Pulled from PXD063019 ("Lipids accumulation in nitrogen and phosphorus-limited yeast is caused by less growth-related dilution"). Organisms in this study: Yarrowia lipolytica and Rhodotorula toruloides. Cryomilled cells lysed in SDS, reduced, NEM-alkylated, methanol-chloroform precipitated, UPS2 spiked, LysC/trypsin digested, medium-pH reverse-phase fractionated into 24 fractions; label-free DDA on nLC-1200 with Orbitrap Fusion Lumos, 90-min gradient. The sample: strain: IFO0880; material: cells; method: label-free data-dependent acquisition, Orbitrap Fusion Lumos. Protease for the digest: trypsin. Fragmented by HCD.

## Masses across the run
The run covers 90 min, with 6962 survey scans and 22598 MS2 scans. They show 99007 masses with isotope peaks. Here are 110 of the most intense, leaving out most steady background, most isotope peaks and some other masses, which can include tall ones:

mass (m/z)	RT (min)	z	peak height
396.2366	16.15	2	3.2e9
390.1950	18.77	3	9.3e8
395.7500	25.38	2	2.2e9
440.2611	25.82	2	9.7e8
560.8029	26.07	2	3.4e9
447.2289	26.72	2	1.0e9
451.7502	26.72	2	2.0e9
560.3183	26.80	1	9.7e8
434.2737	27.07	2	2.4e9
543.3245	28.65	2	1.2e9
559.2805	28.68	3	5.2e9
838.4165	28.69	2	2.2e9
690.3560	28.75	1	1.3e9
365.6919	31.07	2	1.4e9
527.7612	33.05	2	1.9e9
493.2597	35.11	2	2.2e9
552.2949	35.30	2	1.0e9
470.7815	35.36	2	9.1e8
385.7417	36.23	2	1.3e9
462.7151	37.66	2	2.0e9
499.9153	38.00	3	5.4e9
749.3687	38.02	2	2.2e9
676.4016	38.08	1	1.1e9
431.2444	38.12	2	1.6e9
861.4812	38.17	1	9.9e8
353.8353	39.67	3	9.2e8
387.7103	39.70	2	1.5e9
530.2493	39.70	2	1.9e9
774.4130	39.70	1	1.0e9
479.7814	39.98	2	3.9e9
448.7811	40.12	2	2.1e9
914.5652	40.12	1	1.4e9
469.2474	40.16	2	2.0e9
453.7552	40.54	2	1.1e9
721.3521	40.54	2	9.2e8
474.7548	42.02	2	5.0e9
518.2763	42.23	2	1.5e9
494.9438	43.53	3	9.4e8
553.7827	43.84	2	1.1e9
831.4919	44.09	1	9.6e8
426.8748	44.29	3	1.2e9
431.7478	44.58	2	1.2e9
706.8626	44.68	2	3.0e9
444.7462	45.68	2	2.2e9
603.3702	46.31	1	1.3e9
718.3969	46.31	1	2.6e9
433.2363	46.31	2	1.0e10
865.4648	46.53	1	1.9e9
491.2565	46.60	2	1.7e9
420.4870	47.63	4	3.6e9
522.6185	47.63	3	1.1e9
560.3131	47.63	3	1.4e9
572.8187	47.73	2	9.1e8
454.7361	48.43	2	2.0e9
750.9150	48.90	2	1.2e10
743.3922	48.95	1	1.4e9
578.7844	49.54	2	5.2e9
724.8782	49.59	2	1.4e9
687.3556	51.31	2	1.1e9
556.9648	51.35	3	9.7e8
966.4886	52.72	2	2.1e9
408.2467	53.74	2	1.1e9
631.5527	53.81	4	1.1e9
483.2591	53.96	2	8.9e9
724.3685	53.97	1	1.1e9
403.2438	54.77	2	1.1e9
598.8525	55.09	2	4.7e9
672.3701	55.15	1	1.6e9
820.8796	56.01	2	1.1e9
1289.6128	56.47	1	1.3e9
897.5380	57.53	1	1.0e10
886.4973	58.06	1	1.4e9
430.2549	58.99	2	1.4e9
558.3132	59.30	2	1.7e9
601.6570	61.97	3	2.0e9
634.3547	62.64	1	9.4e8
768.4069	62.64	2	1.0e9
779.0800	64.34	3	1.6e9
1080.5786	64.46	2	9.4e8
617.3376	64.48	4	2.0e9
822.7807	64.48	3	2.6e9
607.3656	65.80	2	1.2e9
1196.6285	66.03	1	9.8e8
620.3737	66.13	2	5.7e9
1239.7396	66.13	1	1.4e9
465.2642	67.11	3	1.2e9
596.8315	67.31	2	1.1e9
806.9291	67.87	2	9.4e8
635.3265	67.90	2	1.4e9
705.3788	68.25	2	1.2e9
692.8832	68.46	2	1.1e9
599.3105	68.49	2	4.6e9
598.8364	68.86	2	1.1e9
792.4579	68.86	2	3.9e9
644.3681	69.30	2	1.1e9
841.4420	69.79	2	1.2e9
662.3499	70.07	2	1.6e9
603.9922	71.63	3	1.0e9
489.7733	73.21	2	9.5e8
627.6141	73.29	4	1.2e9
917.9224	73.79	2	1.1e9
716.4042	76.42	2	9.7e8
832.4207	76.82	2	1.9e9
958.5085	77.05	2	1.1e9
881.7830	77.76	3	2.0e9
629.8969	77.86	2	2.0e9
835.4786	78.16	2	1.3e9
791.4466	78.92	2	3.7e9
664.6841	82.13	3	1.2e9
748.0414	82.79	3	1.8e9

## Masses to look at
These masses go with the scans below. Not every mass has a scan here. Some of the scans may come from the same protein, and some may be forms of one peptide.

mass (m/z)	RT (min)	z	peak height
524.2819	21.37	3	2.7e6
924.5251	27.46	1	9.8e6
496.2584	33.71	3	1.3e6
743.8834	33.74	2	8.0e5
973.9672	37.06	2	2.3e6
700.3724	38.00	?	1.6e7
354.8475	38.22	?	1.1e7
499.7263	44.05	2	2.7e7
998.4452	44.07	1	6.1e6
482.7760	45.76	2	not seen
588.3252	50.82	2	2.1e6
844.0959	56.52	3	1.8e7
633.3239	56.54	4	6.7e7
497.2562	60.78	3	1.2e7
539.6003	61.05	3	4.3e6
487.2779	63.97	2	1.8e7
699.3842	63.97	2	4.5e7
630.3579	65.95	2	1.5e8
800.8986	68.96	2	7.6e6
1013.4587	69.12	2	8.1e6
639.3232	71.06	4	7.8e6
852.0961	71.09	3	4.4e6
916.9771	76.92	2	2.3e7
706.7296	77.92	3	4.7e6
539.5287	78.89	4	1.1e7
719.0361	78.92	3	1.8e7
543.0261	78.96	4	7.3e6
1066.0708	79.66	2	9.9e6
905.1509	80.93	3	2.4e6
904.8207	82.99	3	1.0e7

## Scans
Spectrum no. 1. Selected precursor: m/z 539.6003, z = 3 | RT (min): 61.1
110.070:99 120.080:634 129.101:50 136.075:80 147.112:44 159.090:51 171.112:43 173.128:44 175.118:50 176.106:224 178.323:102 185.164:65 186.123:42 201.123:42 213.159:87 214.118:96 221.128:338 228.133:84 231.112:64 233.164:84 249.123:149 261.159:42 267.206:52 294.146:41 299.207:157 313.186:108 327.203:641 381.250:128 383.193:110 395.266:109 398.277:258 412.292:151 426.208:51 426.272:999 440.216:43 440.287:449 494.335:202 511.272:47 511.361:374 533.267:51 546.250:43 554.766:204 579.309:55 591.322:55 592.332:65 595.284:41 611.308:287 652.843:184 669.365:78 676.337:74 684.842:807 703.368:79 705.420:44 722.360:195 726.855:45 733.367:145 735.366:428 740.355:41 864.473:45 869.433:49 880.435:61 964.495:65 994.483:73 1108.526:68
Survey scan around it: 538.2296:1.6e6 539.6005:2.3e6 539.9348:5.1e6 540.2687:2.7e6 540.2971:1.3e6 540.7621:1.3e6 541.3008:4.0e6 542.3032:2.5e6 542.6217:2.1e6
Possible sequences: {"FTFLNNFGEM(ox)RPK": 0.99}
Source protein: Sec7 guanine nucleotide exchange factor (AAT19DRAFT_10321, A0A2T0A0G0)
Marked peaks: 120.080 -> Imm-F; 129.101 -> y1-18; 147.112 -> y1; 221.128 -> a2; 231.112 -> b2-18; 249.123 -> b2; 546.250 -> y9-17(2+); 554.766 -> y9(2+); 579.309 -> y10-64(2+); 611.308 -> y10(2+); 652.843 -> y11-64(2+); 669.365 -> y6-64; 684.842 -> y11(2+); 703.368 -> y12-64(2+); 726.855 -> y12-17(2+); 733.367 -> y6; 735.366 -> y12(2+); 880.435 -> y7; 994.483 -> y8; 1108.526 -> y9

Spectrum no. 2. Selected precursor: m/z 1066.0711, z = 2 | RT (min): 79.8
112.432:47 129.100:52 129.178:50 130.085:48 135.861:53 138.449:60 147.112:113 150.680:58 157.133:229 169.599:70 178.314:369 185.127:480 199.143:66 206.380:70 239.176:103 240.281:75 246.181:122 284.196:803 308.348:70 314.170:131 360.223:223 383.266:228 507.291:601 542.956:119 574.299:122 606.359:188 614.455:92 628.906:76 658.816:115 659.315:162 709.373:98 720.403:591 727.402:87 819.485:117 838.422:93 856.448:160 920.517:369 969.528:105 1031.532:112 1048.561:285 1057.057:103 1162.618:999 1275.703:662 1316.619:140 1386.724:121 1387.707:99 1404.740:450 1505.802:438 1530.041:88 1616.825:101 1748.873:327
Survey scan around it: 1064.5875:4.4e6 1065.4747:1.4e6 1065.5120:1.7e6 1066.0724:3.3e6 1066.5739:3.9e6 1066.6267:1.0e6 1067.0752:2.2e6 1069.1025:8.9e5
Possible sequences: {"AIVVDQTEINQTVNVFNVK": 0.99}
Source protein: Adenylyl cyclase-associated protein (AAT19DRAFT_15337, A0A2T0A6Z2)
Marked peaks: 129.100 -> y1-18; 130.085 -> y1-17; 147.112 -> y1; 157.133 -> a2; 185.127 -> b2; 199.143 -> internal VV; 246.181 -> y2; 284.196 -> b3; 314.170 -> internal VVD; 360.223 -> y3; 383.266 -> b4; 507.291 -> y4; 606.359 -> y5; 720.403 -> y6; 727.402 -> b7; 838.422 -> b8-18; 856.448 -> b8; 920.517 -> y8; 969.528 -> b9; 1048.561 -> y9; 1057.057 -> parent-18(2+); 1162.618 -> y10; 1275.703 -> y11; 1386.724 -> y12-18; 1387.707 -> y12-17; 1404.740 -> y12; 1505.802 -> y13; 1616.825 -> y14-17; 1748.873 -> y15

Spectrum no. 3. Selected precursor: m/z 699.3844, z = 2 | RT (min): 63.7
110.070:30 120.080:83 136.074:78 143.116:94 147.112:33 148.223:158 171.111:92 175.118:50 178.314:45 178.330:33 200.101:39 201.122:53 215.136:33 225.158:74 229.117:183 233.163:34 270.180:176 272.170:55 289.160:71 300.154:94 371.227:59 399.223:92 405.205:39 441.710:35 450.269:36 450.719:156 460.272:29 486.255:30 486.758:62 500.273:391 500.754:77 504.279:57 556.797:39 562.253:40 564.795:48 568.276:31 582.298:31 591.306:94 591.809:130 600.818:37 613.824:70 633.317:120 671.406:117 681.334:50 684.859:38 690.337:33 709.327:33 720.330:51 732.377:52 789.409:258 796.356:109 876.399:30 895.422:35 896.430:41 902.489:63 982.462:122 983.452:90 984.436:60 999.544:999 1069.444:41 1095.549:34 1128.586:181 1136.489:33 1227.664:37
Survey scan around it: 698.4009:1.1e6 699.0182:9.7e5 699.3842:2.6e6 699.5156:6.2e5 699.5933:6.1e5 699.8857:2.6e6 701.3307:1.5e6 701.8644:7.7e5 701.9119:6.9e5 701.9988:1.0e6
Possible sequences: {"GLVEPLGVEVTER": 0.99}
Source protein: t-SNARE coiled-coil homology domain-containing protein (FGENESH: predicted gene_10.247, A0A0K3CIQ7)
Marked peaks: 143.116 -> a2; 171.111 -> b2; 175.118 -> y1; 201.122 -> internal VT; 229.117 -> internal VE; 270.180 -> b3; 371.227 -> a4; 399.223 -> b4; 405.205 -> y3; 500.273 -> y9(2+); 504.279 -> y4; 564.795 -> y10(2+); 633.317 -> y5; 732.377 -> y6; 789.409 -> y7; 902.489 -> y8; 999.544 -> y9; 1128.586 -> y10; 1227.664 -> y11

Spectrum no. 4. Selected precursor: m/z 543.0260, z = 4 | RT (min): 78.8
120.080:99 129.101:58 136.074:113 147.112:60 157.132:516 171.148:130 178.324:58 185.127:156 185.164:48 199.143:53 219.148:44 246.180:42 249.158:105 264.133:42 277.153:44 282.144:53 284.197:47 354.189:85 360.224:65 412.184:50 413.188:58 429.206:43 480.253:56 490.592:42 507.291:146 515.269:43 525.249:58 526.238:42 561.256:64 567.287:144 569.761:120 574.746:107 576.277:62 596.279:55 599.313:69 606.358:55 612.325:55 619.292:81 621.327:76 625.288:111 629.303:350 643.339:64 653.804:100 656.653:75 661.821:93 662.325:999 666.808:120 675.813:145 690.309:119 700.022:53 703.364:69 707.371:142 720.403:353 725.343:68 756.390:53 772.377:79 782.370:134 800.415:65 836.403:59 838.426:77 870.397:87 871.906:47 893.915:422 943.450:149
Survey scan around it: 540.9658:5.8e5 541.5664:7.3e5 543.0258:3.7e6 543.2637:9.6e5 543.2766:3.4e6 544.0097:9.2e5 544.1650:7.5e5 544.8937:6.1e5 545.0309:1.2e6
Against scan 2, this peptide measures about 37.95 Da heavier. The peaks in common include that scan's b2, b3, y1, y2, y3, y4, y5 and y6.
Possible sequences: {"AIVVDQTEINQTVNVFNVK with a calcium ion in place of two protons (+37.947 Da) (unlocalised)": 0.90}
Source protein: Adenylyl cyclase-associated protein (AAT19DRAFT_15337, A0A2T0A6Z2)
Marked peaks: 120.080 -> Imm-F; 129.101 -> y1-18; 147.112 -> y1; 157.132 -> a2; 185.127 -> b2; 246.180 -> y2; 284.197 -> b3; 360.224 -> y3; 507.291 -> y4; 606.358 -> y5; 720.403 -> y6; 772.377 -> y13(2+); 836.403 -> y14(2+); 893.915 -> y15(2+); 943.450 -> y16(2+)

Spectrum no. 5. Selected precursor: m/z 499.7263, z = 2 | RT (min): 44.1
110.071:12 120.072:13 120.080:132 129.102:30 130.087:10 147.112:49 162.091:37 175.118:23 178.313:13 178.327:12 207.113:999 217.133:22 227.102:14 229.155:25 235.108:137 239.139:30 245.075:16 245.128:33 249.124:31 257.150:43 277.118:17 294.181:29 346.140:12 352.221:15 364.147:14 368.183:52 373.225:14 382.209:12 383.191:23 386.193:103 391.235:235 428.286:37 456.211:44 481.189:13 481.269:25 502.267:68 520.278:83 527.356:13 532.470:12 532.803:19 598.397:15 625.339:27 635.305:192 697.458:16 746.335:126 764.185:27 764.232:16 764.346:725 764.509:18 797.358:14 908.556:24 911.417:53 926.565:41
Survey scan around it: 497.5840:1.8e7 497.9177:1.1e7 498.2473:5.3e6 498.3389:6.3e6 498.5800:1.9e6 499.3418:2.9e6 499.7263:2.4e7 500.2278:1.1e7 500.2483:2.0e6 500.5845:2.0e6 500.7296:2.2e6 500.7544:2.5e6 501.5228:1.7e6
Possible sequences: {"SFEDEPFK": 0.99}
Source protein: Sec7 guanine nucleotide exchange factor (AAT19DRAFT_10321, A0A2T0A0G0)
Marked peaks: 120.080 -> Imm-F; 129.102 -> y1-18; 130.087 -> y1-17; 147.112 -> y1; 207.113 -> a2; 217.133 -> internal PF-28; 227.102 -> internal EP; 235.108 -> b2; 245.075 -> internal ED; 245.128 -> internal PF; 249.124 -> internal FE-28; 277.118 -> internal FE; 294.181 -> y2; 346.140 -> b3-18; 364.147 -> b3; 373.225 -> y3-18; 391.235 -> y3; 456.211 -> y7(2+); 502.267 -> y4-18; 520.278 -> y4; 635.305 -> y5; 746.335 -> y6-18; 764.346 -> y6; 911.417 -> y7

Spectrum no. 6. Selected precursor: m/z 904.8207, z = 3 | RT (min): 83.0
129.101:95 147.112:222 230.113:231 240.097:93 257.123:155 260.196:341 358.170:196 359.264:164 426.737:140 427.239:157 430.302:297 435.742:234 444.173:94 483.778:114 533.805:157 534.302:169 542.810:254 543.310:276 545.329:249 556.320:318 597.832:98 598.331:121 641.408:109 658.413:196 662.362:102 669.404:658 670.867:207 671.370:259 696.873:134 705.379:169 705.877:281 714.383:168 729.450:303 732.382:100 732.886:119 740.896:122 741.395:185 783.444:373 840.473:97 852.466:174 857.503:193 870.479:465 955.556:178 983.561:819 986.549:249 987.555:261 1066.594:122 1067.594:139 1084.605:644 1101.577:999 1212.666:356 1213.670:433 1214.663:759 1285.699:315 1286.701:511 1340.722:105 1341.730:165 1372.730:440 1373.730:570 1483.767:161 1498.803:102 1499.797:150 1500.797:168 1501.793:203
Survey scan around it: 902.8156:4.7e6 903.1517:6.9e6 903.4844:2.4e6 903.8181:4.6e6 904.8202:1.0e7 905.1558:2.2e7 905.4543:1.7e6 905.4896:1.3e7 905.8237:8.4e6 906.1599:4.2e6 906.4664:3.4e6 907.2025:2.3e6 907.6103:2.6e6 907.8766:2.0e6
Possible sequences: {"RLNTAINSLTQQSAIDEQALDAVLK": 0.99}
Source protein: signal-recognition-particle GTPase (FGENESH: predicted gene_3.628, A0A0K3CGN9)
Marked peaks: 129.101 -> y1-18; 147.112 -> y1; 230.113 -> internal TQ; 257.123 -> internal QQ; 260.196 -> y2; 358.170 -> internal TQQ; 359.264 -> y3; 426.737 -> b8-18(2+); 430.302 -> y4; 435.742 -> b8(2+); 444.173 -> internal DEQA; 533.805 -> b10-18(2+); 534.302 -> b10-18(2+) iso1; 542.810 -> b10(2+); 543.310 -> b10(2+) iso1; 545.329 -> y5; 556.320 -> b5; 597.832 -> b11-18(2+); 598.331 -> b11-18(2+) iso1; 641.408 -> a6; 658.413 -> y6; 669.404 -> b6; 670.867 -> b12(2+); 671.370 -> b12(2+) iso1; 705.379 -> b13-18(2+); 705.877 -> b13-18(2+) iso1; 714.383 -> b13(2+); 729.450 -> y7; 740.896 -> b14-18(2+); 741.395 -> b14-17(2+); 783.444 -> b7; 840.473 -> y8-17; 852.466 -> b8-18; 857.503 -> y8; 870.479 -> b8; 983.561 -> b9; 986.549 -> y9; 987.555 -> y9 iso1; 1066.594 -> b10-18; 1067.594 -> b10-18 iso1; 1084.605 -> b10; 1101.577 -> y10; 1212.666 -> b11; 1213.670 -> b11 iso1; 1214.663 -> y11; 1285.699 -> y12; 1340.722 -> b12; 1341.730 -> b12 iso1; 1372.730 -> y13; 1373.730 -> y13 iso1; 1483.767 -> y14-17; 1498.803 -> b14; 1499.797 -> b14 iso1; 1500.797 -> y14; 1501.793 -> y14 iso1

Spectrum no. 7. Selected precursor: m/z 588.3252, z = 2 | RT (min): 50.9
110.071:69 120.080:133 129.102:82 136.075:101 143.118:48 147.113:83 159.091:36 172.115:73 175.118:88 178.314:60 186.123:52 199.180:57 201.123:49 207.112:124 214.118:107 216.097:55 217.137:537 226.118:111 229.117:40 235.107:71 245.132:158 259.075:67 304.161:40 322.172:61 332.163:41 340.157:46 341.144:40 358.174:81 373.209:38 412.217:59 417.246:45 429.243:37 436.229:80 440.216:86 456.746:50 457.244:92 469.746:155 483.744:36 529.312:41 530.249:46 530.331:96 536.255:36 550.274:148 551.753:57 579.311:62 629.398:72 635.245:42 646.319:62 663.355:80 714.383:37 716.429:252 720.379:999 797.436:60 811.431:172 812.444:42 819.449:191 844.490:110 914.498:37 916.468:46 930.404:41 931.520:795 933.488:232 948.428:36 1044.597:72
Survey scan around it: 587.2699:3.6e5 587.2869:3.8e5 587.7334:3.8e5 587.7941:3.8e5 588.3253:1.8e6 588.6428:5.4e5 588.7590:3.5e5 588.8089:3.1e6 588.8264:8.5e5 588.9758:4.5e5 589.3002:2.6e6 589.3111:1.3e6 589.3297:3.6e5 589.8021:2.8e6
Possible sequences: {"MISQSVLIER": 0.99}
Source protein: 40S ribosomal protein S25 (FGENESH: predicted gene_6.471, A0A0K3CFF0)
Marked peaks: 175.118 -> y1; 217.137 -> a2; 245.132 -> b2; 304.161 -> y2; 332.163 -> b3; 417.246 -> y3; 530.331 -> y4; 629.398 -> y5; 646.319 -> b6; 716.429 -> y6; 844.490 -> y7; 914.498 -> y8-17; 931.520 -> y8; 1044.597 -> y9

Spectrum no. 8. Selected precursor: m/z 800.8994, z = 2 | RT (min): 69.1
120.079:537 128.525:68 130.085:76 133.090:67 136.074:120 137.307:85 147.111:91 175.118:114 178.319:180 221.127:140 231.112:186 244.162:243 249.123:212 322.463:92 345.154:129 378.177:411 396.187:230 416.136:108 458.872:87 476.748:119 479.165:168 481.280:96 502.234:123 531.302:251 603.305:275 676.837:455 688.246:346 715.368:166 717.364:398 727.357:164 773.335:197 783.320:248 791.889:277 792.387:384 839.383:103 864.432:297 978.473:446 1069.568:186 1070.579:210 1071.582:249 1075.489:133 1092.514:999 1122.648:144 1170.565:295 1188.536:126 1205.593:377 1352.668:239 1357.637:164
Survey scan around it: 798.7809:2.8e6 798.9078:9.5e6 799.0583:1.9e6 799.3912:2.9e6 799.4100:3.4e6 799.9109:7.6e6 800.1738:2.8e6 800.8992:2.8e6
Compared with scan 1, the neutral mass is about 15.99 Da lighter. Shared peaks include scan 1's b2 and y1. Moved by the same mass, divided by the ion's charge: scan 1's y6 to 717.364, y7 to 864.432, y8 to 978.473, y9 to 1092.514, y10(2+) to 603.305.
Possible sequences: {"FTFLNNFGEMRPK": 0.99}
Source protein: Sec7 guanine nucleotide exchange factor (AAT19DRAFT_10321, A0A2T0A0G0)
Marked peaks: 120.079 -> Imm-F; 130.085 -> y1-17; 147.111 -> y1; 221.127 -> a2; 231.112 -> b2-18; 244.162 -> y2; 249.123 -> b2; 378.177 -> b3-18; 396.187 -> b3; 531.302 -> y4; 603.305 -> y10(2+); 676.837 -> y11(2+); 717.364 -> y6; 727.357 -> y12(2+); 791.889 -> parent-18(2+); 792.387 -> parent-17(2+); 864.432 -> y7; 978.473 -> y8; 1075.489 -> y9-17; 1092.514 -> y9; 1205.593 -> y10; 1352.668 -> y11; 1357.637 -> b11

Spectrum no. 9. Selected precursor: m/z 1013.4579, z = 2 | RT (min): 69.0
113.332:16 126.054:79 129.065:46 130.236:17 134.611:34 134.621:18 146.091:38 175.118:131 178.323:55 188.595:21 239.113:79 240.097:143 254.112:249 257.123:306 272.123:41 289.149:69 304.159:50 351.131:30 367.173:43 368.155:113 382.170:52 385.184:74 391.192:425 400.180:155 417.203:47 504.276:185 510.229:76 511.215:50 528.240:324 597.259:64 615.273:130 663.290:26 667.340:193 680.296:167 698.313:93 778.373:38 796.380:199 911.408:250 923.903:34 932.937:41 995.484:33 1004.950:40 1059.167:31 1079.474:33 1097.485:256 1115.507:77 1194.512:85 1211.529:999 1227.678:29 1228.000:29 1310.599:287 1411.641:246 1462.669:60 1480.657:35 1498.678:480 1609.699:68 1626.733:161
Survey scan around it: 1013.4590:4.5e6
Possible sequences: {"(ac)-TQQQSTVNWDEYISER": 0.99}
Source protein: BY PROTMAP: gi|472587131|gb|EMS24630.1| kynurenine/2-aminoadipate aminotransferase [Rhodosporidium toruloides NP11] gi|647394683|emb|CDR35916.1| RHTO0S01e10088g1_1 [Rhodosporidium toruloides] (FGENESH: predicted gene_2.440, A0A0K3CA58)
Marked peaks: 175.118 -> y1; 254.112 -> b2-18; 257.123 -> internal QQ; 272.123 -> b2; 304.159 -> y2; 382.170 -> b3-18; 385.184 -> internal QQQ; 391.192 -> y3; 400.180 -> b3; 504.276 -> y4; 510.229 -> b4-18; 511.215 -> b4-17; 528.240 -> b4; 597.259 -> b5-18; 615.273 -> b5; 667.340 -> y5; 698.313 -> b6-18; 778.373 -> y6-18; 796.380 -> y6; 911.408 -> y7; 1004.950 -> parent-17(2+); 1079.474 -> y8-18; 1097.485 -> y8; 1115.507 -> b9; 1194.512 -> y9-17; 1211.529 -> y9; 1310.599 -> y10; 1411.641 -> y11; 1480.657 -> y12-18; 1498.678 -> y12; 1609.699 -> y13-17; 1626.733 -> y13

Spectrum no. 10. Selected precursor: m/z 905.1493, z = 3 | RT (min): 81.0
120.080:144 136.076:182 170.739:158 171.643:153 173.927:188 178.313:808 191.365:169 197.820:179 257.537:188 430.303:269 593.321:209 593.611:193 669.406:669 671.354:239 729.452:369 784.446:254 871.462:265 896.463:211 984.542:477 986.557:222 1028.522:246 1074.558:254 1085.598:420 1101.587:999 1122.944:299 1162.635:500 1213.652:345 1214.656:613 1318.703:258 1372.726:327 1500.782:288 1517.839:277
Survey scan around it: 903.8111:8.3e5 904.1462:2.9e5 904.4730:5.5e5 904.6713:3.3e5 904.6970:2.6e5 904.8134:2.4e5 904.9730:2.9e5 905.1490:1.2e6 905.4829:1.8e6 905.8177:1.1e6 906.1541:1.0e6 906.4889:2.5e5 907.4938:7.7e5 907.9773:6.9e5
Relative to scan 6, the neutral mass is about 0.99 Da heavier. Recurring here: scan 6's b6, y4, y7, y9, y10, y11, y13 and y14. Shifted by that mass: scan 6's b7 to 784.446, b8 to 871.462, b9 to 984.542, b10 to 1085.598, b11 to 1213.652.
Possible sequences: {"RLNTAIN(deam)SLTQQSAIDEQALDAVLK": 0.95}
Source protein: signal-recognition-particle GTPase (FGENESH: predicted gene_3.628, A0A0K3CGN9)
Marked peaks: 430.303 -> y4; 669.406 -> b6; 671.354 -> b12(2+); 729.452 -> y7; 784.446 -> b7; 871.462 -> b8; 984.542 -> b9; 986.557 -> y9; 1028.522 -> b19(2+); 1085.598 -> b10; 1101.587 -> y10; 1213.652 -> b11; 1214.656 -> y11; 1372.726 -> y13; 1500.782 -> y14

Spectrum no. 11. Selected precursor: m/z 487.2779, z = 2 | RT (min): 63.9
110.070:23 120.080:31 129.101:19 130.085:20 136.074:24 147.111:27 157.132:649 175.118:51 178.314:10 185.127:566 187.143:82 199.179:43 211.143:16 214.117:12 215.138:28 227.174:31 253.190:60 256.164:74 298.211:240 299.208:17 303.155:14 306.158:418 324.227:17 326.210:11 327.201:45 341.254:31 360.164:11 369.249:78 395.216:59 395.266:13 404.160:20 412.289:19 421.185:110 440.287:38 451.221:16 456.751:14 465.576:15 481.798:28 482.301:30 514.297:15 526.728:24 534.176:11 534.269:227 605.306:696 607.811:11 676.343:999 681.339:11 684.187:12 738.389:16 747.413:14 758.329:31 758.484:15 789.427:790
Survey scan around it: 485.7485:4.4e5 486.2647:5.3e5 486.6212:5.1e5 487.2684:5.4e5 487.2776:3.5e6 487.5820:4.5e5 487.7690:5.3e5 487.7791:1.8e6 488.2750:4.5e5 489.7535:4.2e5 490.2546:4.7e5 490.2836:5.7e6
Possible sequences: {"ALLAAIDMR": 0.99}
Source protein: Adenylyl cyclase-associated protein (AAT19DRAFT_15337, A0A2T0A6Z2)
Marked peaks: 157.132 -> a2; 175.118 -> y1; 185.127 -> b2; 199.179 -> internal LL-28; 227.174 -> internal LL; 256.164 -> internal LAA; 298.211 -> b3; 303.155 -> y5(2+); 306.158 -> y2; 341.254 -> a4; 369.249 -> b4; 395.216 -> y7(2+); 404.160 -> y3-17; 412.289 -> a5; 421.185 -> y3; 440.287 -> b5; 534.269 -> y4; 605.306 -> y5; 676.343 -> y6; 789.427 -> y7

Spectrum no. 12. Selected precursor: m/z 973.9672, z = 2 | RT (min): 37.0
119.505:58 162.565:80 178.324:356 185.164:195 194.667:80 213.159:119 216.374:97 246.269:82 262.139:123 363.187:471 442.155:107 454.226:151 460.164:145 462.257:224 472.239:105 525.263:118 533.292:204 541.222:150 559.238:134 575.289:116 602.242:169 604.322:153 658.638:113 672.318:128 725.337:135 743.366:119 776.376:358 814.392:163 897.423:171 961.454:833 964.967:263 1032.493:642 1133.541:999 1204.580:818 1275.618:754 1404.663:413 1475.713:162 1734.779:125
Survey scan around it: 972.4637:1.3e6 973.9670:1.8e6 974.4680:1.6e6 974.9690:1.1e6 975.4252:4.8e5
Possible sequences: {"VLSGDAEAATAGQGDAAVTDK": 0.99}
Source protein: Sec7 guanine nucleotide exchange factor (AAT19DRAFT_10321, A0A2T0A0G0)
Marked peaks: 185.164 -> a2; 213.159 -> b2; 262.139 -> y2; 363.187 -> y3; 454.226 -> b5-18; 462.257 -> y4; 472.239 -> b5; 525.263 -> b6-18; 533.292 -> y5; 604.322 -> y6; 672.318 -> b7; 725.337 -> b8-18; 776.376 -> y8; 814.392 -> b9; 897.423 -> b10-18; 961.454 -> y10; 964.967 -> parent-18(2+); 1032.493 -> y11; 1133.541 -> y12; 1204.580 -> y13; 1275.618 -> y14; 1404.663 -> y15; 1734.779 -> y19

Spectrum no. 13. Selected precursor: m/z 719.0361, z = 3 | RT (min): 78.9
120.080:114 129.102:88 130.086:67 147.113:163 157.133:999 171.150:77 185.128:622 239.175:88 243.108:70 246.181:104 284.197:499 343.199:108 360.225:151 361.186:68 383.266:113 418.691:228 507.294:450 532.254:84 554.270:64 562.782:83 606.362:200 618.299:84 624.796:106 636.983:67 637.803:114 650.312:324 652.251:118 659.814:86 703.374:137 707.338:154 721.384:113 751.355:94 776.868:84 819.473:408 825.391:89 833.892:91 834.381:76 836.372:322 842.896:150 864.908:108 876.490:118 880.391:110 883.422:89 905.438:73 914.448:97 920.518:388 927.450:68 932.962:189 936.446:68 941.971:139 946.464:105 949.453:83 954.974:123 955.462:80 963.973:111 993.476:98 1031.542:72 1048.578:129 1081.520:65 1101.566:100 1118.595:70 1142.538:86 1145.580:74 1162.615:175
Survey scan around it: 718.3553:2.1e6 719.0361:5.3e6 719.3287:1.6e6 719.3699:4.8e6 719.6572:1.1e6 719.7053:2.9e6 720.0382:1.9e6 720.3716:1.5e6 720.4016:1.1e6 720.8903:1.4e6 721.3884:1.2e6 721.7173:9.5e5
Against scan 2, this peptide measures about 23.96 Da heavier. The peaks in common include that scan's y1, y2, y3, y4, y5, y8, y9 and y10. Moved by the same mass: that scan's b7 to 751.355, b8 to 880.391, b9 to 993.476.
Possible sequences: {"AIVVDQTEINQTVNVFNVK, carrying an aluminium ion in place of three protons (+23.958 Da) at an undetermined site": 0.90}
Source protein: Adenylyl cyclase-associated protein (AAT19DRAFT_15337, A0A2T0A6Z2)
Marked peaks: 120.080 -> Imm-F; 129.102 -> y1-18; 130.086 -> y1-17; 147.113 -> y1; 157.133 -> a2; 185.128 -> b2; 243.108 -> internal NQ; 246.181 -> y2; 284.197 -> b3; 343.199 -> y3-17; 360.225 -> y3; 361.186 -> internal NVF; 383.266 -> b4; 507.294 -> y4; 606.362 -> y5; 650.312 -> b6; 703.374 -> y6-17; 751.355 -> b7; 819.473 -> y7; 880.391 -> b8; 920.518 -> y8; 927.450 -> y16-18(2+); 936.446 -> y16(2+); 993.476 -> b9; 1031.542 -> y9-17; 1048.578 -> y9; 1162.615 -> y10

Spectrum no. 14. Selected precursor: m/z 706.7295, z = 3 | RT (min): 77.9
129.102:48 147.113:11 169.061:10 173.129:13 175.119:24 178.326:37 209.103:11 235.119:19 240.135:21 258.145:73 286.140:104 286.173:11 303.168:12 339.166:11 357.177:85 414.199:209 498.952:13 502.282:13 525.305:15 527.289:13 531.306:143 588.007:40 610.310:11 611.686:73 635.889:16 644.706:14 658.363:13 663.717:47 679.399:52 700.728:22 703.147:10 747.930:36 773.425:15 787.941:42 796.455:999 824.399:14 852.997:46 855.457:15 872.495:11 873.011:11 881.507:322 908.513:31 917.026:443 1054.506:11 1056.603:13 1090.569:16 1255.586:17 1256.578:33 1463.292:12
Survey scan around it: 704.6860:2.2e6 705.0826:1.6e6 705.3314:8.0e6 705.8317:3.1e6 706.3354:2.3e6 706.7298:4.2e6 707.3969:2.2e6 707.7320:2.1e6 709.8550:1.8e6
Possible sequences: {"(ac)-SGVAGLPHSGINNLTTLLRR": 0.90}
Source protein: Adenylyl cyclase-associated protein (AAT19DRAFT_15337, A0A2T0A6Z2)
Marked peaks: 169.061 -> b2-18; 175.119 -> y1; 235.119 -> internal PH; 258.145 -> a3; 286.140 -> b3; 339.166 -> b4-18; 357.177 -> b4; 414.199 -> b5; 611.686 -> y17(3+); 635.889 -> y11(2+); 644.706 -> y18(3+); 663.717 -> y19(3+); 679.399 -> y12(2+); 700.728 -> parent-18(3+); 747.930 -> y13(2+); 787.941 -> y14-17(2+); 796.455 -> y14(2+); 852.997 -> y15(2+); 872.495 -> y16-18(2+); 881.507 -> y16(2+); 908.513 -> y17-17(2+); 917.026 -> y17(2+)

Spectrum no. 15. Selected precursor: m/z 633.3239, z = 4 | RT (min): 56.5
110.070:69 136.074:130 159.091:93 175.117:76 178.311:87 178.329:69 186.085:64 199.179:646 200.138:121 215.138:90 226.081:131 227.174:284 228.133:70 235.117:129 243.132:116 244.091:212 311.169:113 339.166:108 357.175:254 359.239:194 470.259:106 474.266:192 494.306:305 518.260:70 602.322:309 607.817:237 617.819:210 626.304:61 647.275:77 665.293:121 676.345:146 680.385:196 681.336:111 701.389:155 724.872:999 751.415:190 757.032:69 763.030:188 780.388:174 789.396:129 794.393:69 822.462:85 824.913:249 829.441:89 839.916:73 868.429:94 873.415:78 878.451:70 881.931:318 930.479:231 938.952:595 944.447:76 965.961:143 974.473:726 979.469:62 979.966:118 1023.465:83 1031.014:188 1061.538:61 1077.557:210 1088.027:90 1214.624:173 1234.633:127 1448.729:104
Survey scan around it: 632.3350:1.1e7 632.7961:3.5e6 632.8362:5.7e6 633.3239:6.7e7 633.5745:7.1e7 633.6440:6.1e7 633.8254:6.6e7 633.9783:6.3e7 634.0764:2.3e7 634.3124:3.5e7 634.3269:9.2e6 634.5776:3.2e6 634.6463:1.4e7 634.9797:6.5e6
Possible sequences: {"ILENLANNAEPHHFTQVQDAIR": 0.99}
Source protein: Uncharacterized protein (FGENESH: predicted gene_10.91, A0A0K3CKD2)
Marked peaks: 110.070 -> Imm-H; 175.117 -> y1; 186.085 -> internal AN; 199.179 -> a2; 200.138 -> internal NL-28; 215.138 -> internal LE-28; 226.081 -> internal EN-18; 227.174 -> b2; 228.133 -> internal NL; 235.117 -> internal PH; 243.132 -> internal LE; 244.091 -> internal EN; 339.166 -> internal LEN-18; 357.175 -> internal LEN; 359.239 -> y3; 470.259 -> b4; 474.266 -> y4; 602.322 -> y5; 607.817 -> y10(2+); 626.304 -> y16(3+); 676.345 -> y11(2+); 701.389 -> y6; 724.872 -> y12(2+); 780.388 -> y13-18(2+); 789.396 -> y13(2+); 824.913 -> y14(2+); 829.441 -> y7; 873.415 -> y15-17(2+); 881.931 -> y15(2+); 938.952 -> y16(2+); 965.961 -> y17-17(2+); 974.473 -> y17(2+); 1031.014 -> y18(2+); 1077.557 -> y9; 1088.027 -> y19(2+); 1214.624 -> y10; 1448.729 -> y12
Likely interfering peptide: YGPSLM(ox)PGGSNAAWPHIK/3 at m/z 633.64, with 494.306 -> y4; 518.260 -> b5; 665.293 -> b6; 680.385 -> y5; 822.462 -> y7; 1234.633 -> y12

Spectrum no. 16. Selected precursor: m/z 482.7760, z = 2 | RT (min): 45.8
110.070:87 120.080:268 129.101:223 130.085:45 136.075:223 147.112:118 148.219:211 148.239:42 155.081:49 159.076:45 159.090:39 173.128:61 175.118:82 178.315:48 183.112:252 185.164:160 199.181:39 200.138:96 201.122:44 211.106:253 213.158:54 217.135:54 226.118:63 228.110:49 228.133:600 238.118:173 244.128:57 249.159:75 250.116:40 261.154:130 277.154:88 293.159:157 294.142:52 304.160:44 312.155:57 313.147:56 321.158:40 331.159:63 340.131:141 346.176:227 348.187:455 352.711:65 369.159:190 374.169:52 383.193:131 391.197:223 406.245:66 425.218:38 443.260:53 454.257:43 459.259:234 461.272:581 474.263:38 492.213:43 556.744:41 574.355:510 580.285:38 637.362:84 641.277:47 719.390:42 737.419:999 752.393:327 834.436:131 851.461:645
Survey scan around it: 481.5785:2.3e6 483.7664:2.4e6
Possible sequences: {"LNYLLSNK": 0.99}
Source protein: Proteophosphoglycan ppg4 (FGENESH: predicted gene_1.741, A0A0K3C8R8)
Marked peaks: 129.101 -> y1-18; 130.085 -> y1-17; 136.075 -> Imm-Y; 147.112 -> y1; 173.128 -> internal LS-28; 183.112 -> internal LS-18; 200.138 -> a2; 201.122 -> internal LS; 211.106 -> b2-17; 228.133 -> b2; 244.128 -> y2-17; 249.159 -> internal YL-28; 261.154 -> y2; 277.154 -> internal YL; 331.159 -> y3-17; 348.187 -> y3; 374.169 -> b3-17; 391.197 -> b3; 443.260 -> y4-18; 461.272 -> y4; 474.263 -> parent-17(2+); 574.355 -> y5; 737.419 -> y6; 834.436 -> y7-17; 851.461 -> y7

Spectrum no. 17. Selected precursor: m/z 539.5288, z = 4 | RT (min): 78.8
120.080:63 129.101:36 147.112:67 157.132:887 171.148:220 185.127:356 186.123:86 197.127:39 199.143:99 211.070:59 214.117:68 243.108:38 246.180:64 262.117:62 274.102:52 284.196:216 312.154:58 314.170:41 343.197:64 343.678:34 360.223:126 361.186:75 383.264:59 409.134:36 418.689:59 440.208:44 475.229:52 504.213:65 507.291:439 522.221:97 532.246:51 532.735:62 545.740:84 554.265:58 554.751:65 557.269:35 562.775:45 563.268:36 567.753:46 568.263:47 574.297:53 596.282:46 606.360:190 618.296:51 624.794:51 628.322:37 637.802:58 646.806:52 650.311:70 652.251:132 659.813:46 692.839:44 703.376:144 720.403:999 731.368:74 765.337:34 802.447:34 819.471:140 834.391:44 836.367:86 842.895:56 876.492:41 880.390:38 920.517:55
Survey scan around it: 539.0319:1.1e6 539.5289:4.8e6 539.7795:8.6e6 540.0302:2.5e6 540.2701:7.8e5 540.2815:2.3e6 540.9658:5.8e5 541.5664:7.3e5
The same neutral mass as scan 13, in a different charge state and at about the same time. Recurring here: scan 13's b8, y1, y2, y3, y4, y5, y7 and y8.
Possible sequences: {"AIVVDQTEINQTVNVFNVK, carrying an aluminium ion in place of three protons (+23.958 Da) at an undetermined site": 0.90}
Source protein: Adenylyl cyclase-associated protein (AAT19DRAFT_15337, A0A2T0A6Z2)
Marked peaks: 120.080 -> Imm-F; 129.101 -> y1-18; 147.112 -> y1; 157.132 -> a2; 171.148 -> internal VV-28; 185.127 -> b2; 186.123 -> internal VN-28; 199.143 -> internal VV; 214.117 -> internal VN; 243.108 -> internal NQ; 246.180 -> y2; 262.117 -> internal FN; 284.196 -> b3; 343.197 -> y3-17; 360.223 -> y3; 361.186 -> internal NVF; 383.264 -> b4; 475.229 -> internal NVFN; 507.291 -> y4; 606.360 -> y5; 650.311 -> b6; 703.376 -> y6-17; 720.403 -> y6; 802.447 -> y7-17; 819.471 -> y7; 880.390 -> b8; 920.517 -> y8

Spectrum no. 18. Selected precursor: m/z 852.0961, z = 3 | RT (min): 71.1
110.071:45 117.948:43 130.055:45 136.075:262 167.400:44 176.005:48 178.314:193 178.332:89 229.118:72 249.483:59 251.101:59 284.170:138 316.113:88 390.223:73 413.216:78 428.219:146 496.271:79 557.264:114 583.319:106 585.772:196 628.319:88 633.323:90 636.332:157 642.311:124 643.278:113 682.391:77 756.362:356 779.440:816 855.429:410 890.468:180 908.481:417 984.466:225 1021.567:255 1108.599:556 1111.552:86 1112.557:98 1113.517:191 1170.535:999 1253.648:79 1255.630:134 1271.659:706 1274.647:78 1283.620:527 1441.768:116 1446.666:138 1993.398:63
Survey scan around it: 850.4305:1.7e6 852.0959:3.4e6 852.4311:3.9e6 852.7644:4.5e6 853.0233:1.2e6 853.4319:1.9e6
Possible sequences: {"RDAEGNIVEEGIYSIEPVGIEHK": 0.99}
Source protein: Transcription factor IIIC, subunit 5 (FGENESH: predicted gene_9.281, A0A0K3CH79)
Marked peaks: 110.071 -> Imm-H; 136.075 -> Imm-Y; 229.118 -> internal VE; 251.101 -> internal YS; 284.170 -> y2; 316.113 -> internal DAE; 390.223 -> y7(2+); 413.216 -> y3; 428.219 -> b8(2+); 557.264 -> b10(2+); 583.319 -> y5; 585.772 -> b11(2+); 636.332 -> y11(2+); 642.311 -> b12(2+); 643.278 -> b6; 682.391 -> y6; 756.362 -> b7; 779.440 -> y7; 855.429 -> b8; 890.468 -> y8-18; 908.481 -> y8; 984.466 -> b9; 1021.567 -> y9; 1108.599 -> y10; 1113.517 -> b10; 1170.535 -> b11; 1253.648 -> y11-18; 1255.630 -> a12; 1271.659 -> y11; 1283.620 -> b12; 1441.768 -> y13

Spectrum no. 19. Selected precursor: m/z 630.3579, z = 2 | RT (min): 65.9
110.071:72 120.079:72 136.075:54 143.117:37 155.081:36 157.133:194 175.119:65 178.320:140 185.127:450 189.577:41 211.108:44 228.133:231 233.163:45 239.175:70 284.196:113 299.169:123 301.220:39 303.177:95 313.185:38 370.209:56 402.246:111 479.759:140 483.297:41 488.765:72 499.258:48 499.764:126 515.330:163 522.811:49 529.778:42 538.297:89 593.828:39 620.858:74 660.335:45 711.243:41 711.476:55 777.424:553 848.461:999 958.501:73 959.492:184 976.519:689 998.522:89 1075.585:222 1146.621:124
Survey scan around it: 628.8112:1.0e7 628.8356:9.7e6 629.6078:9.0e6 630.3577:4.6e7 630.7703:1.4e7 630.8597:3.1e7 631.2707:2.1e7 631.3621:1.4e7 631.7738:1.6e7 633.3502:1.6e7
Possible sequences: {"IAVQAFDIVQR": 0.99}
Source protein: Sec7 guanine nucleotide exchange factor (AAT19DRAFT_10321, A0A2T0A0G0)
Marked peaks: 120.079 -> Imm-F; 157.133 -> a2; 175.119 -> y1; 185.127 -> b2; 228.133 -> internal VQ; 284.196 -> b3; 299.169 -> internal AVQ; 303.177 -> y2; 370.209 -> internal AVQA; 402.246 -> y3; 479.759 -> y8-18(2+); 483.297 -> b5; 488.765 -> y8(2+); 515.330 -> y4; 529.778 -> y9-17(2+); 538.297 -> y9(2+); 777.424 -> y6; 848.461 -> y7; 958.501 -> y8-18; 959.492 -> y8-17; 976.519 -> y8; 1075.585 -> y9; 1146.621 -> y10

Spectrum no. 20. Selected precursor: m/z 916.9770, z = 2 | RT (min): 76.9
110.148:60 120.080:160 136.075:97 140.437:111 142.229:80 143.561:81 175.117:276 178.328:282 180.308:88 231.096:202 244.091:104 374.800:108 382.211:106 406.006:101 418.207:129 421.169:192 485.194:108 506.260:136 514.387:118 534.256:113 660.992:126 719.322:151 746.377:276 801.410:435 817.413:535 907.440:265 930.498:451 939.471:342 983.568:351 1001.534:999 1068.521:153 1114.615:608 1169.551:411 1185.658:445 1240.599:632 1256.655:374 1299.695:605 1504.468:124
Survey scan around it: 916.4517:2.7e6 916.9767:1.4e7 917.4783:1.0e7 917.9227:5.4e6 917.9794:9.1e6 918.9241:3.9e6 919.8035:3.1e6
Possible sequences: {"FGTDINALALAQTVNER": 0.99}
Source protein: Proteophosphoglycan ppg4 (FGENESH: predicted gene_1.741, A0A0K3C8R8)
Marked peaks: 120.080 -> Imm-F; 175.117 -> y1; 244.091 -> internal NE; 418.207 -> y3; 421.169 -> b4; 506.260 -> a5; 534.256 -> b5; 719.322 -> b7; 746.377 -> y6; 817.413 -> y7; 930.498 -> y8; 1001.534 -> y9; 1114.615 -> y10; 1185.658 -> y11; 1299.695 -> y12

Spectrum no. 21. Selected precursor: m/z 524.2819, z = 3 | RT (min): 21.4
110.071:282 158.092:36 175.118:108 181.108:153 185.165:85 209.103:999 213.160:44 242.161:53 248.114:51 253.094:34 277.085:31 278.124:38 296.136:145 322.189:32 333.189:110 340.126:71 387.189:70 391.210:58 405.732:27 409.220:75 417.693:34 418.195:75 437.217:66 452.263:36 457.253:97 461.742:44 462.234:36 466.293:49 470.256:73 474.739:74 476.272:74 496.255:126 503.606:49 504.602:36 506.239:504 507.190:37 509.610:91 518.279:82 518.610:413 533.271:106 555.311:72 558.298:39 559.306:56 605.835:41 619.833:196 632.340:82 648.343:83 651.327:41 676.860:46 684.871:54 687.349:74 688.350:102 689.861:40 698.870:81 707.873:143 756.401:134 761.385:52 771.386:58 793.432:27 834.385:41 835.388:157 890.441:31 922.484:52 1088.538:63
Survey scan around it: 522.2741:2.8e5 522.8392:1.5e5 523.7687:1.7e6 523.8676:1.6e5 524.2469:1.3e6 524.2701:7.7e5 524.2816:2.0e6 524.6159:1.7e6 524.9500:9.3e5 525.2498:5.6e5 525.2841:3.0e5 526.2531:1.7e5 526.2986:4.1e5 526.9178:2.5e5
Possible sequences: {"RIGRPTEEVAEGTR": 0.99}
Source protein: Sec7 guanine nucleotide exchange factor (AAT19DRAFT_10321, A0A2T0A0G0)
Marked peaks: 158.092 -> y1-17; 175.118 -> y1; 242.161 -> b4(2+); 333.189 -> y3; 405.732 -> b7(2+); 461.742 -> b8-17(2+); 462.234 -> y4; 466.293 -> b4-17; 470.256 -> b8(2+); 518.279 -> parent-18(3+); 518.610 -> parent-17(3+); 533.271 -> y5; 555.311 -> b10(2+); 619.833 -> b11(2+); 632.340 -> y6; 648.343 -> b12(2+); 651.327 -> y12(2+); 689.861 -> b13-18(2+); 698.870 -> b13(2+); 707.873 -> y13(2+); 761.385 -> y7; 793.432 -> b7-17; 922.484 -> b8-17; 1088.538 -> y10

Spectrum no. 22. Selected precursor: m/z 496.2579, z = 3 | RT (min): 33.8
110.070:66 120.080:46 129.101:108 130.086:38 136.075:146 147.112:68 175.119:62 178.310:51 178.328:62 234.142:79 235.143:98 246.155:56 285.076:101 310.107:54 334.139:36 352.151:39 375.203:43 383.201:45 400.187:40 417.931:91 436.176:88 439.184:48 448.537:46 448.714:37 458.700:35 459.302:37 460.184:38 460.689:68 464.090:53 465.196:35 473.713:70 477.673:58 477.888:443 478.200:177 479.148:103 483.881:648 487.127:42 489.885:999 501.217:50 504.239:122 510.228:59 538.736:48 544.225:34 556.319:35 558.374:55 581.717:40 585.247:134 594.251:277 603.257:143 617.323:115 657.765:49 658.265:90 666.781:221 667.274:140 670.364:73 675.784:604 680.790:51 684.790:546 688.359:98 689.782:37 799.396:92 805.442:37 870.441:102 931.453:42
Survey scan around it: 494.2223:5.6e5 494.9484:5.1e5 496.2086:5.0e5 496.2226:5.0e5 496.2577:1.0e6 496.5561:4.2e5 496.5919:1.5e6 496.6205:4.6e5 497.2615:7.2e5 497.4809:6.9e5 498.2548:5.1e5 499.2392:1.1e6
Possible sequences: {"RAQSLGGEALEEAR": 0.90}
Source protein: Proteophosphoglycan ppg4 (FGENESH: predicted gene_1.741, A0A0K3C8R8)
Marked peaks: 175.119 -> y1; 246.155 -> y2; 375.203 -> y3; 504.239 -> y4; 556.319 -> b5; 617.323 -> y5; 670.364 -> b7; 688.359 -> y6; 799.396 -> b8; 870.441 -> b9; 931.453 -> y9

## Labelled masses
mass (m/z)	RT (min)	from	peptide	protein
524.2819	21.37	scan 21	RIGRPTEEVAEGTR	Sec7 guanine nucleotide exchange factor (A0A2T0A0G0)
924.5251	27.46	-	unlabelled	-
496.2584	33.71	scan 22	RAQSLGGEALEEAR	Proteophosphoglycan ppg4 (A0A0K3C8R8)
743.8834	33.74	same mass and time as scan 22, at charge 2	RAQSLGGEALEEAR	Proteophosphoglycan ppg4 (A0A0K3C8R8)
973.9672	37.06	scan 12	VLSGDAEAATAGQGDAAVTDK	Sec7 guanine nucleotide exchange factor (A0A2T0A0G0)
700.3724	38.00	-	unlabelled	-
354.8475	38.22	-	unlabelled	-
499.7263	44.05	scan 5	SFEDEPFK	Sec7 guanine nucleotide exchange factor (A0A2T0A0G0)
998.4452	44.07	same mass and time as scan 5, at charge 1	SFEDEPFK	Sec7 guanine nucleotide exchange factor (A0A2T0A0G0)
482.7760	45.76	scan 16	LNYLLSNK	Proteophosphoglycan ppg4 (A0A0K3C8R8)
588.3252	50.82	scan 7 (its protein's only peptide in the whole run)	MISQSVLIER	40S ribosomal protein S25 (A0A0K3CFF0) (rests on one peptide)
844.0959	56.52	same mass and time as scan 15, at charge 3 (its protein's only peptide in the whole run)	ILENLANNAEPHHFTQVQDAIR	Uncharacterized protein (A0A0K3CKD2) (rests on one peptide)
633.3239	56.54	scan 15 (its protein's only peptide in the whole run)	ILENLANNAEPHHFTQVQDAIR	Uncharacterized protein (A0A0K3CKD2) (rests on one peptide)
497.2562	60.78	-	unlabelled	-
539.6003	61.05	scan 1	FTFLNNFGEM(ox)RPK	Sec7 guanine nucleotide exchange factor (A0A2T0A0G0)
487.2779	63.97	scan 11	ALLAAIDMR	Adenylyl cyclase-associated protein (A0A2T0A6Z2)
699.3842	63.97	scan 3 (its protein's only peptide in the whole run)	GLVEPLGVEVTER	t-SNARE coiled-coil homology domain-containing protein (A0A0K3CIQ7) (rests on one peptide)
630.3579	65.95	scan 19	IAVQAFDIVQR	Sec7 guanine nucleotide exchange factor (A0A2T0A0G0)
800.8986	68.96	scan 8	FTFLNNFGEMRPK	Sec7 guanine nucleotide exchange factor (A0A2T0A0G0)
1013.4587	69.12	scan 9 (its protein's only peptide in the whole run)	(ac)-TQQQSTVNWDEYISER	BY PROTMAP: gi|472587131|gb|EMS24630.1| kynurenine/2-aminoadipate aminotransferase [Rhodosporidium toruloides NP11] gi|647394683|emb|CDR35916.1| RHTO0S01e10088g1_1 [Rhodosporidium toruloides] (A0A0K3CA58) (rests on one peptide)
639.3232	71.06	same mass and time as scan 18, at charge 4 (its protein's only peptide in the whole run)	RDAEGNIVEEGIYSIEPVGIEHK	Transcription factor IIIC, subunit 5 (A0A0K3CH79) (rests on one peptide)
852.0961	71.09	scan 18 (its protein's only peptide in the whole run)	RDAEGNIVEEGIYSIEPVGIEHK	Transcription factor IIIC, subunit 5 (A0A0K3CH79) (rests on one peptide)
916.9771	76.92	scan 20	FGTDINALALAQTVNER	Proteophosphoglycan ppg4 (A0A0K3C8R8)
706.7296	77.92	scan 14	(ac)-SGVAGLPHSGINNLTTLLRR	Adenylyl cyclase-associated protein (A0A2T0A6Z2)
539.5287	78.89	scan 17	AIVVDQTEINQTVNVFNVK + an aluminium ion in place of three protons (+23.958 Da) (site open)	Adenylyl cyclase-associated protein (A0A2T0A6Z2)
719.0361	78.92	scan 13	AIVVDQTEINQTVNVFNVK, carrying an aluminium ion in place of three protons (+23.958 Da) at an undetermined site	Adenylyl cyclase-associated protein (A0A2T0A6Z2)
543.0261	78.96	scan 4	AIVVDQTEINQTVNVFNVK and a calcium ion in place of two protons (+37.947 Da), position not fixed by the fragments	Adenylyl cyclase-associated protein (A0A2T0A6Z2)
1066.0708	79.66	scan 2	AIVVDQTEINQTVNVFNVK	Adenylyl cyclase-associated protein (A0A2T0A6Z2)
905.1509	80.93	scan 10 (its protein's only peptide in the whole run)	RLNTAIN(deam)SLTQQSAIDEQALDAVLK	signal-recognition-particle GTPase (A0A0K3CGN9) (rests on one peptide)
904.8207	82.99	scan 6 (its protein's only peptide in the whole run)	RLNTAINSLTQQSAIDEQALDAVLK	signal-recognition-particle GTPase (A0A0K3CGN9) (rests on one peptide)

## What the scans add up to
- Scans 1, 5, 8, 12, 19 and 21: 5 peptides of Sec7 guanine nucleotide exchange factor (AAT19DRAFT_10321, A0A2T0A0G0). These scans cover residues 36-56, 1304-1316, 1385-1398, 1577-1587 and 2039-2046 of its 2092 residues.
- Scans 2, 4, 11, 13, 14 and 17: 3 peptides of Adenylyl cyclase-associated protein (AAT19DRAFT_15337, A0A2T0A6Z2). These scans cover residues 2-21, 151-159 and 386-404 of its 525 residues.
- Scans 16, 20 and 22: 3 peptides of Proteophosphoglycan ppg4 (FGENESH: predicted gene_1.741, A0A0K3C8R8). These scans cover residues 62-75, 920-927 and 1265-1281 of its 1307 residues.